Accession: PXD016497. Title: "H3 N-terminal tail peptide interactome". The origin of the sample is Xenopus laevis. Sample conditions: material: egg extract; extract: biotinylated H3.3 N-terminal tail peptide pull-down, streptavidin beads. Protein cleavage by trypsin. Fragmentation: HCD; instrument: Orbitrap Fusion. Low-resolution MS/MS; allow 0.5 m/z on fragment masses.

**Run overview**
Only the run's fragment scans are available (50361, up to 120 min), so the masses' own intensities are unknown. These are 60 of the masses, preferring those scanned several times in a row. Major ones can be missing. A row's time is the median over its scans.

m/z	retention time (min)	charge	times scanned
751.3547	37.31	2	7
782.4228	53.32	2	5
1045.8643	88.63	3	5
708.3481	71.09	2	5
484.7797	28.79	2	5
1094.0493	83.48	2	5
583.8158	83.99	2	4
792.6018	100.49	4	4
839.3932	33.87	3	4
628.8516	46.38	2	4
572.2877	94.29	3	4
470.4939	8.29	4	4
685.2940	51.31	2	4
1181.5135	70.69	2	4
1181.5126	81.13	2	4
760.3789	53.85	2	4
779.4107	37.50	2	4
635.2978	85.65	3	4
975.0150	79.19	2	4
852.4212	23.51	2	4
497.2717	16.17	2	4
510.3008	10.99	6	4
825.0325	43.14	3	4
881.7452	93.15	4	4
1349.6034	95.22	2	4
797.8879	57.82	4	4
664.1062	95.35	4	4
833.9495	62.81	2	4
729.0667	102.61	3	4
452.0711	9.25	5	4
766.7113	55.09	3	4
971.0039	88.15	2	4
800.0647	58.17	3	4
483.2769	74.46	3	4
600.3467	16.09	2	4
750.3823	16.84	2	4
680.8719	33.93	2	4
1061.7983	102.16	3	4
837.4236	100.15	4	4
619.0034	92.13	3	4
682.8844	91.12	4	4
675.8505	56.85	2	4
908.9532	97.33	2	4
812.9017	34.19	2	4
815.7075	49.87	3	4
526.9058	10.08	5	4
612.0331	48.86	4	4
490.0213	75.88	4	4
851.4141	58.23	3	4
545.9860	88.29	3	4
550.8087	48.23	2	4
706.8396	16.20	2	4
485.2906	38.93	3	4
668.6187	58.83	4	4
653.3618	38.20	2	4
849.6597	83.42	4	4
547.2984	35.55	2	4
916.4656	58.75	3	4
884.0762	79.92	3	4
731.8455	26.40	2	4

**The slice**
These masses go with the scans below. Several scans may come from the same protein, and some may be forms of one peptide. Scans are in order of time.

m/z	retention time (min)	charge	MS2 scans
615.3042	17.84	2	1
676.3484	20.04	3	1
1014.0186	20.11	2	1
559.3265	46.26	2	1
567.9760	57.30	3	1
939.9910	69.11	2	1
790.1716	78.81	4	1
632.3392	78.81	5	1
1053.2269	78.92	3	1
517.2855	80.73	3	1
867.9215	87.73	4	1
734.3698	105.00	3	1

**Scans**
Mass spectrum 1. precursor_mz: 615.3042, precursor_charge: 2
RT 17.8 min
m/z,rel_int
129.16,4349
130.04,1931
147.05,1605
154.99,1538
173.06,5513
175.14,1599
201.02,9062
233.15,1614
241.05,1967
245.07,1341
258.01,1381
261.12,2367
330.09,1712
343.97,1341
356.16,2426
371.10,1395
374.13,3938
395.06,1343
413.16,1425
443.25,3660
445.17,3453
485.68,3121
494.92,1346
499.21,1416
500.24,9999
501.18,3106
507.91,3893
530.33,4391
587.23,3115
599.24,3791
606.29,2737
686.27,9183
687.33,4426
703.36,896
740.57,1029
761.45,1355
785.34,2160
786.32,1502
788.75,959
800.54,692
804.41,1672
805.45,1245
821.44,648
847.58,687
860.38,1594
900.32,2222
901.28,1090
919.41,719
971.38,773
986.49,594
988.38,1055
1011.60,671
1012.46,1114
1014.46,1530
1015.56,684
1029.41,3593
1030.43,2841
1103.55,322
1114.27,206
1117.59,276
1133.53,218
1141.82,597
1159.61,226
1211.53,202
Assigned peaks: 147.05 y1; 173.06 a2; 201.02 b2; 258.01 y2-NH3; 330.09 b3; 443.25 y4; 445.17 b4; 500.24 y5; 501.18 y5 iso1; 599.24 y6; 606.29 parent-H2O^2+; 686.27 y7; 687.33 y7 iso1; 785.34 y8; 900.32 y9; 901.28 y9 iso1; 1012.46 y10-NH3; 1029.41 y10; 1030.43 y10 iso1
Putative peptide: AEEDVSVGPAQK (99%)
Protein: Coatomer subunit beta (copb1.L, Q6GNR5)

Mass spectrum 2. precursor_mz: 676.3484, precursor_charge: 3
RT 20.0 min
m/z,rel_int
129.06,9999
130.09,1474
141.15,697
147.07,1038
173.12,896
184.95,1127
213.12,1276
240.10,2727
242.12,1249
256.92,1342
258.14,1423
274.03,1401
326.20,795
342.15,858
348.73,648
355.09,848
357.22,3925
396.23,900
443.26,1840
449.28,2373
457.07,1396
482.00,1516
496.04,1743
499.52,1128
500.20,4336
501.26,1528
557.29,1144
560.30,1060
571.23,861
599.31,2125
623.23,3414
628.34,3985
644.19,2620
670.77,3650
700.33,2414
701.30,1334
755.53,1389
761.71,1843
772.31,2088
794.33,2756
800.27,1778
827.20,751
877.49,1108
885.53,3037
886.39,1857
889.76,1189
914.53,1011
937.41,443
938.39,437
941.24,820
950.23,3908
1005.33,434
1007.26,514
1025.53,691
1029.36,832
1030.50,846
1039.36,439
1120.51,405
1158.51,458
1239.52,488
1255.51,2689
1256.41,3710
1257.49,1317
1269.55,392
Assigned peaks: 129.06 y1-H2O; 147.07 y1; 173.12 b3^2+; 240.10 b2-H2O; 258.14 b2; 443.26 y4; 499.52 b9^2+ or y14^3+; 500.20 y5; 501.26 y5 iso1; 557.29 b10^2+; 599.31 y6; 628.34 y12^2+; 644.19 b6; 700.33 y7; 701.30 y7 iso1; 755.53 b14-H2O^2+; 772.31 b7; 885.53 y17^2+; 914.53 y9; 950.23 y18^2+; 1029.36 y10; 1158.51 y11; 1255.51 y12
Putative peptide: KESGELKPEDDVTVGPAQK (99%)
Protein: a variant or close relative of Coatomer subunit beta (copb1.L, Q6GNR5)

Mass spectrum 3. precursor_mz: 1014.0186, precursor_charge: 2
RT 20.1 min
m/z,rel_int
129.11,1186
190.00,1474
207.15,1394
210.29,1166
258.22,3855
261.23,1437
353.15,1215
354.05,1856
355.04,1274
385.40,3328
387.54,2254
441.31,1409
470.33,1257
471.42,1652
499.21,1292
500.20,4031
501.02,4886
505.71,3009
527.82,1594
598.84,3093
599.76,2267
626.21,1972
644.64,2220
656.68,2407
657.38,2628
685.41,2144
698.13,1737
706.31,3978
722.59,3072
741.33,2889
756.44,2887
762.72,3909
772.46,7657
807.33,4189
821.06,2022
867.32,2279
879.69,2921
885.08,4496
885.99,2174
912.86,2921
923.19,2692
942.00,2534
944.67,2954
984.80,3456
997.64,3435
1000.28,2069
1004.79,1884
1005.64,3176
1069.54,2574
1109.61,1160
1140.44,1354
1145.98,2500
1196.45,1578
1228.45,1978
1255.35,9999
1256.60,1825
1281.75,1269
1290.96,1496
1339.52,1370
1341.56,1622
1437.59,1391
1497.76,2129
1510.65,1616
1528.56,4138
The same neutral mass as scan 2, at another charge and at about the same time. Shared peaks include that scan's b2, b7, y5 and y12.
Assigned peaks: 129.11 y1-H2O; 258.22 b2; 500.20 y5; 626.21 b6-H2O; 772.46 b7; 1140.44 y11-H2O; 1228.45 b11; 1255.35 y12; 1510.65 b14-NH3
Putative peptide: KESGELKPEDDVTVGPAQK (90%)
Protein: a variant or close relative of Coatomer subunit beta (copb1.L, Q6GNR5)

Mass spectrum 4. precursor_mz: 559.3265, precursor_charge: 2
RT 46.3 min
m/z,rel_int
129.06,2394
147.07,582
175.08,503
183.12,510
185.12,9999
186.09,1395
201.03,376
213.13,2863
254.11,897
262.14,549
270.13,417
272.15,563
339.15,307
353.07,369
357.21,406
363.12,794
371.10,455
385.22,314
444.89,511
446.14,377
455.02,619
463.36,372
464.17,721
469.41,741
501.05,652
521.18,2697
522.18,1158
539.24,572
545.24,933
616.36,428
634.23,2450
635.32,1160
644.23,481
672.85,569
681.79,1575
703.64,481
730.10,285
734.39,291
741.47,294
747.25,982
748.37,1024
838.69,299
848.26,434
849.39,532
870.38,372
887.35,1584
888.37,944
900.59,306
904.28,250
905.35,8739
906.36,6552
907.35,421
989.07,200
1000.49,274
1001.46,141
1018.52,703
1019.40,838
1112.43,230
Assigned peaks: 129.06 y1-H2O; 147.07 y1; 185.12 a2; 213.13 b2; 262.14 y2; 270.13 b3; 353.07 b4-H2O; 363.12 y3; 371.10 b4; 464.17 y4; 521.18 y5; 522.18 y5 iso1; 616.36 y6-H2O; 634.23 y6; 635.32 y6 iso1; 747.25 y7; 887.35 y9-H2O; 905.35 y9; 1000.49 y10-H2O; 1018.52 y10
Putative peptide: VIGTLLGTTDK (99%)
Protein: Eukaryotic translation initiation factor 3 subunit F (EIF3F, A0A248RGK4)

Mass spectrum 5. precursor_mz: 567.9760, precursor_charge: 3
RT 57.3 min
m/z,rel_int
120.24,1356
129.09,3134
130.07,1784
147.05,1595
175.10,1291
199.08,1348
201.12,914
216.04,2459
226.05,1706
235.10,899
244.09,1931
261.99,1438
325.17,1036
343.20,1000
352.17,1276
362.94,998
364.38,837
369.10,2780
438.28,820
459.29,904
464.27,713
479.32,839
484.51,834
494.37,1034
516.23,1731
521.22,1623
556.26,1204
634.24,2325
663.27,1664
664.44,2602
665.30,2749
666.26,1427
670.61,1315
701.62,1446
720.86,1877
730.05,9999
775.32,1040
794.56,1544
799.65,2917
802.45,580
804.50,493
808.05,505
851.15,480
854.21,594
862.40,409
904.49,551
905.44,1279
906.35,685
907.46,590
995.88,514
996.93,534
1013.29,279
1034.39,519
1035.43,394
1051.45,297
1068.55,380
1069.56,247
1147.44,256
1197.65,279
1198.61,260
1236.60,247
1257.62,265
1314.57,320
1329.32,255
Relative to scan 4, this peptide measures about 584.27 Da heavier. Recurring here: that scan's y1, y2, y4, y5, y6 and y9.
Assigned peaks: 129.09 y1-H2O; 147.05 y1; 216.04 a2; 226.05 b2-H2O; 244.09 b2; 261.99 y2; 464.27 y4; 521.22 y5; 634.24 y6; 670.61 b14^2+; 701.62 y14^2+; 720.86 b15^2+ or y15-H2O^2+; 730.05 y15^2+; 794.56 y16^2+; 905.44 y9; 906.35 y9 iso1; 1051.45 b11-NH3; 1068.55 b11; 1069.56 b11 iso1
Putative peptide: NEGAGRVIGTLLGTTDK (99%)
Protein: Eukaryotic translation initiation factor 3 subunit F (EIF3F, A0A248RGK4)

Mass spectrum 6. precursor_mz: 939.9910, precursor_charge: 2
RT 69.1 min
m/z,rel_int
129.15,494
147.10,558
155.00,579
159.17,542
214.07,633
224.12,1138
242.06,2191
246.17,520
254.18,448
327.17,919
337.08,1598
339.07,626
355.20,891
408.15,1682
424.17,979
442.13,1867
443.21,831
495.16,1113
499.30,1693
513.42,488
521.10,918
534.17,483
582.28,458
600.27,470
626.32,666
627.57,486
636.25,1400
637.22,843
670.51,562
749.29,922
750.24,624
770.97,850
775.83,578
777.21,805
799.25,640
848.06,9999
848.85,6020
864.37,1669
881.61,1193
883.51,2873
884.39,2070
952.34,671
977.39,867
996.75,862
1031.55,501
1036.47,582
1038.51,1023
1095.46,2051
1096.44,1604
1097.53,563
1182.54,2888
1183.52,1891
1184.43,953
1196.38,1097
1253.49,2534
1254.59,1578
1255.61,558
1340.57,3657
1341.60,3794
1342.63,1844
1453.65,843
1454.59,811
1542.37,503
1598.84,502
Assigned peaks: 147.10 y1; 246.17 y2; 254.18 a3; 327.17 y3-H2O; 339.07 b4; 408.15 b5-H2O; 424.17 y4-H2O; 442.13 y4; 499.30 y5; 521.10 b6-H2O; 626.32 b7; 636.25 y6; 749.29 y7; 770.97 y16^2+; 799.25 y17^2+; 848.06 y18^2+; 883.51 y19^2+; 1038.51 y10; 1095.46 y11; 1096.44 y11 iso1; 1182.54 y12; 1183.52 y12 iso1; 1253.49 y13; 1254.59 y13 iso1; 1340.57 y14; 1341.60 y14 iso1; 1453.65 y15; 1454.59 y15 iso1
Putative peptide: (+42.01)-AAPGSLSASGSAMLHGPVVK (99%)
Protein: Eukaryotic translation initiation factor 3 subunit F (EIF3F, A0A248RGK4)

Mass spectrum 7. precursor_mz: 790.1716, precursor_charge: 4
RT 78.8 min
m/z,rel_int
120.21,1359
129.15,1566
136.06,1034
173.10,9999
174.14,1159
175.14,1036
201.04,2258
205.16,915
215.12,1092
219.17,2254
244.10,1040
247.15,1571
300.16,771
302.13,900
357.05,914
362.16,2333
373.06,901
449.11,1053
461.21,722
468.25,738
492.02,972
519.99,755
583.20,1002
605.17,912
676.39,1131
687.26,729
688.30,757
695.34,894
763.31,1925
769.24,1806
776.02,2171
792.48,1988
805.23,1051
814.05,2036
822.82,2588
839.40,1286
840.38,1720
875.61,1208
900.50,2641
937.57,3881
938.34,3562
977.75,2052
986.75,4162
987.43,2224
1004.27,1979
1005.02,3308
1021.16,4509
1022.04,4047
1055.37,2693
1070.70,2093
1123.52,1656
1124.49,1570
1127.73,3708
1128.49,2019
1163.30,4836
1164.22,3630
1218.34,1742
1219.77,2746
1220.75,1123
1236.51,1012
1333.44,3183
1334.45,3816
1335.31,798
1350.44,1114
Assigned peaks: 120.21 immonium F; 173.10 a2; 201.04 b2; 583.20 y5; 687.26 y13^2+; 769.24 y7; 776.02 y22^3+; 792.48 y15^2+; 840.38 y8; 875.61 y25^3+; 937.57 y27^3+; 977.75 y18^2+; 986.75 y28^3+; 1021.16 y19^2+; 1070.70 y20^2+; 1123.52 y11; 1127.73 y21^2+; 1163.30 y22^2+; 1219.77 y23^2+; 1236.51 y12
Putative peptide: SIFGEDALANVSIEKPIHLGPEASVTGHIR (98%)
Protein: a variant or close relative of Coatomer subunit beta (copb1.L, Q6GNR5)

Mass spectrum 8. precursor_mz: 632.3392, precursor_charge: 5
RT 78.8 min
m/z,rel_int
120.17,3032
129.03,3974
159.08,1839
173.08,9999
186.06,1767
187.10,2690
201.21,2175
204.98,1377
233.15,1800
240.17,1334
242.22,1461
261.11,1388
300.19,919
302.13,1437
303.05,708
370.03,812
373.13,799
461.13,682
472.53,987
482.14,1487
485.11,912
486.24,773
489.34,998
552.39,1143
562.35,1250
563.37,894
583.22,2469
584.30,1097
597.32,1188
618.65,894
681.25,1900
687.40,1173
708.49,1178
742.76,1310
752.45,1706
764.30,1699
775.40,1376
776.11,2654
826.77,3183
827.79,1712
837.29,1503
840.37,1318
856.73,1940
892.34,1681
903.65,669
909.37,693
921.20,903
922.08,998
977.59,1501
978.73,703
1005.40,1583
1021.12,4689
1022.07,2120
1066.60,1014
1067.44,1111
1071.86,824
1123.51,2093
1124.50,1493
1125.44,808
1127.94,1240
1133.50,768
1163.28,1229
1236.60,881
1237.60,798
The same neutral mass as scan 7, at another charge and at about the same time. Shared peaks include that scan's y8, y11, y12, y13^2+, y18^2+, y19^2+, y21^2+ and y22^2+.
Assigned peaks: 120.17 immonium F; 173.08 a2; 201.21 b2; 482.14 y4; 562.35 y11^2+; 583.22 y5; 584.30 y5 iso1; 681.25 y19^3+; 687.40 y13^2+; 837.29 y24^3+; 840.37 y8; 856.73 y16^2+; 921.20 y17^2+; 977.59 y18^2+; 1021.12 y19^2+; 1066.60 y10; 1123.51 y11; 1124.50 y11 iso1; 1127.94 y21^2+; 1163.28 y22^2+; 1236.60 y12; 1237.60 y12 iso1
Putative peptide: SIFGEDALANVSIEKPIHLGPEASVTGHIR (99%)
Protein: a variant or close relative of Coatomer subunit beta (copb1.L, Q6GNR5)

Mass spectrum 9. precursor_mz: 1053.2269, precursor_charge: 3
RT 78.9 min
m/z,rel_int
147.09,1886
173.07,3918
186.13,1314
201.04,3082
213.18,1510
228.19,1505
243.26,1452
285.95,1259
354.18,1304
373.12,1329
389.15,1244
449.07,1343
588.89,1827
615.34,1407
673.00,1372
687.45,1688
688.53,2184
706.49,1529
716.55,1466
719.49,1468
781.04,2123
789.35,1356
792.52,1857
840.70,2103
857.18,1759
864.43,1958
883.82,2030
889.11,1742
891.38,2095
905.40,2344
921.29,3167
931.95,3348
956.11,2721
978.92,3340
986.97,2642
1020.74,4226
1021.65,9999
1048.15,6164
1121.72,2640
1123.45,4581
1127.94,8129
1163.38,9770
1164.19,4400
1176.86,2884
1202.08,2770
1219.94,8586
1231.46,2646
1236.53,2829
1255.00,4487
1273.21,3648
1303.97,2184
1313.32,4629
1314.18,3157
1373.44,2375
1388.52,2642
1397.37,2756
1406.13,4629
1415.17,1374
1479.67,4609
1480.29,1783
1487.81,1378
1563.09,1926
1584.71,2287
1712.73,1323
The same neutral mass as scan 8, at another charge and at about the same time. Recurring here: scan 8's b2, y11, y12, y13^2+, y17^2+, y19^2+, y21^2+ and y22^2+.
Assigned peaks: 173.07 a2; 201.04 b2; 213.18 y3^2+; 687.45 y13^2+; 792.52 y15^2+; 883.82 b17-H2O^2+; 921.29 y17^2+; 1020.74 y19^2+; 1123.45 y11; 1127.94 y21^2+; 1163.38 y22^2+; 1219.94 y23^2+; 1236.53 y12; 1255.00 y24^2+; 1373.44 y13; 1406.13 y27^2+; 1479.67 y28^2+
Putative peptide: SIFGEDALANVSIEKPIHLGPEASVTGHIR (90%)
Protein: a variant or close relative of Coatomer subunit beta (copb1.L, Q6GNR5)

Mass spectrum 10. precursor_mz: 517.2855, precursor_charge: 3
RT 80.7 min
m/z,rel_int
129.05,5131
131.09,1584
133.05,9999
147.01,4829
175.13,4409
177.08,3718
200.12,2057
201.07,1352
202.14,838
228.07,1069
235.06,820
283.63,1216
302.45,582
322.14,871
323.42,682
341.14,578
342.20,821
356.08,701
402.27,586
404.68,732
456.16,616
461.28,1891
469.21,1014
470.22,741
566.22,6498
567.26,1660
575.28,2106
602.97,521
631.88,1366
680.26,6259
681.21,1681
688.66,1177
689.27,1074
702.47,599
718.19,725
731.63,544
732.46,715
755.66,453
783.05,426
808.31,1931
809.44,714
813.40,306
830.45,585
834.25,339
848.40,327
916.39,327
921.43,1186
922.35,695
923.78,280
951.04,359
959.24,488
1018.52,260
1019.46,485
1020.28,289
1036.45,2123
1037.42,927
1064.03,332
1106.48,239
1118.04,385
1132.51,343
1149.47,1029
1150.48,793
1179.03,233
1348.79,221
Assigned peaks: 147.01 a2; 175.13 y1; 228.07 b6^3+; 323.42 y5^2+; 341.14 b6^2+; 566.22 b10-H2O^2+; 575.28 b10^2+; 631.88 y10^2+ or b11^2+; 688.66 y11^2+ or b12^2+; 732.46 y6; 1018.52 b9-H2O; 1019.46 b9-NH3; 1020.28 b9-NH3 iso1; 1036.45 b9; 1037.42 b9 iso1; 1132.51 b10-NH3; 1149.47 b10; 1150.48 b10 iso1
Putative peptide: CALQHKHSMLLLR (80%)
Protein: Transmembrane protein 272-like isoform X1 (LOC121393148, A0A8J1KGU6), if the peptide is right

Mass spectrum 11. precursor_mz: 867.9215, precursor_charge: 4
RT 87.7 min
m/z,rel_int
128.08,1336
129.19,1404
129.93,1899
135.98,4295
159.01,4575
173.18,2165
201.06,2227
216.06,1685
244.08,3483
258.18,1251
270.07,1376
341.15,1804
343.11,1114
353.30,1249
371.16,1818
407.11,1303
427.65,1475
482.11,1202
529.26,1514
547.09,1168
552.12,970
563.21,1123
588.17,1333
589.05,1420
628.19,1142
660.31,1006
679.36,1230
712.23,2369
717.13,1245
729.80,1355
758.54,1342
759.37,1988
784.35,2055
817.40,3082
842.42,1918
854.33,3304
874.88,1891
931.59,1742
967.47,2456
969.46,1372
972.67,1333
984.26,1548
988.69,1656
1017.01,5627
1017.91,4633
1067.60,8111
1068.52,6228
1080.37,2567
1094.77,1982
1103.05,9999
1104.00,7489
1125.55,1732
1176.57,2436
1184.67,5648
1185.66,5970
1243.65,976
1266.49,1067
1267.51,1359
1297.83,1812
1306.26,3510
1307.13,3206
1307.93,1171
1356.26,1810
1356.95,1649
Assigned peaks: 135.98 immonium Y; 159.01 immonium W; 173.18 a2; 201.06 b2; 244.08 y2-H2O; 270.07 b3-H2O; 371.16 b4-H2O; 427.65 y6^2+; 588.17 y4; 628.19 b6-H2O; 712.23 y18^3+; 759.37 b7; 817.40 y13^2+; 854.33 y6; 931.59 y15^2+; 967.47 y7; 969.46 b18^2+; 988.69 y16^2+; 1017.01 y17^2+; 1067.60 y18^2+; 1080.37 y8; 1103.05 y19^2+; 1184.67 y20^2+; 1266.49 y10; 1306.26 y22^2+
Putative peptide: VTSTEQIVGWYATGNDITEHSVLIHEYYSR (99%)
Protein: Eukaryotic translation initiation factor 3 subunit F (EIF3F, A0A248RGK4)

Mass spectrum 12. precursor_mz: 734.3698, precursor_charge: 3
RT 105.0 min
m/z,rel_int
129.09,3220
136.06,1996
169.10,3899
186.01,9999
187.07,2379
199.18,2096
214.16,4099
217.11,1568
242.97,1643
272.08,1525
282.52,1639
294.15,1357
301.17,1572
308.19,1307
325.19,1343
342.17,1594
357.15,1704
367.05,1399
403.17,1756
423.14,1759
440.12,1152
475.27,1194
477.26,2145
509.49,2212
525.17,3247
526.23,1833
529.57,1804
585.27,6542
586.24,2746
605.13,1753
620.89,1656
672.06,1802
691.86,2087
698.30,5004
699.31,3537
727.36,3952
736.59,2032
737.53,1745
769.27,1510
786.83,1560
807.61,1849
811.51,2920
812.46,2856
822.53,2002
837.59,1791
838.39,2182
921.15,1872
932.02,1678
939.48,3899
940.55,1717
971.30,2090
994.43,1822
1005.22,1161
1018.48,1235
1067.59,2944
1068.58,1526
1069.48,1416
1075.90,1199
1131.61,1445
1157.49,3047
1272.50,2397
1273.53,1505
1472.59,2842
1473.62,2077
Assigned peaks: 129.09 y1-H2O; 186.01 a2; 214.16 b2; 301.17 b3; 403.17 y3-NH3; 477.26 y4; 529.57 y14^3+; 727.36 y6; 971.30 y8; 994.43 y18^2+; 1131.61 b11; 1157.49 y10; 1272.50 y11; 1273.53 y11 iso1; 1472.59 y13; 1473.62 y13 iso1
Putative peptide: NVSMIALSIDSVEDHLGWSK (90%)
Protein: Peroxiredoxin-6 (prdx6.S, Q7SYQ4)

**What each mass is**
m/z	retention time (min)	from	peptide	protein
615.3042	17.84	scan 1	AEEDVSVGPAQK	copb1.L
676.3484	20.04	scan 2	KESGELKPEDDVTVGPAQK	a variant or close relative of copb1.L
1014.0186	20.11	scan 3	KESGELKPEDDVTVGPAQK	a variant or close relative of copb1.L
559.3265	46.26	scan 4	VIGTLLGTTDK	EIF3F
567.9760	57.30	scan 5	NEGAGRVIGTLLGTTDK	EIF3F
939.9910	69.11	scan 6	(+42.01)-AAPGSLSASGSAMLHGPVVK	EIF3F
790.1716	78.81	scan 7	SIFGEDALANVSIEKPIHLGPEASVTGHIR	a variant or close relative of copb1.L
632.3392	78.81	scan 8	SIFGEDALANVSIEKPIHLGPEASVTGHIR	a variant or close relative of copb1.L
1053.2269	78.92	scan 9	SIFGEDALANVSIEKPIHLGPEASVTGHIR	a variant or close relative of copb1.L
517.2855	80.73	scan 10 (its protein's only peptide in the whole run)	CALQHKHSMLLLR (uncertain)	Transmembrane protein 272-like isoform X1 (A0A8J1KGU6), if the peptide is right (rests on one peptide)
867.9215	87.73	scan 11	VTSTEQIVGWYATGNDITEHSVLIHEYYSR	EIF3F
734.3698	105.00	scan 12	NVSMIALSIDSVEDHLGWSK	prdx6.S

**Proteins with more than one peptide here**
- Scans 1, 2, 3, 7, 8 and 9: 3 peptides of Coatomer subunit beta (copb1.L, Q6GNR5) or of its close relatives.
- Scans 4, 5, 6 and 11: 4 peptides of Eukaryotic translation initiation factor 3 subunit F (EIF3F, A0A248RGK4). These scans cover residues 2-21, 38-54 and 91-120 of its 308 residues.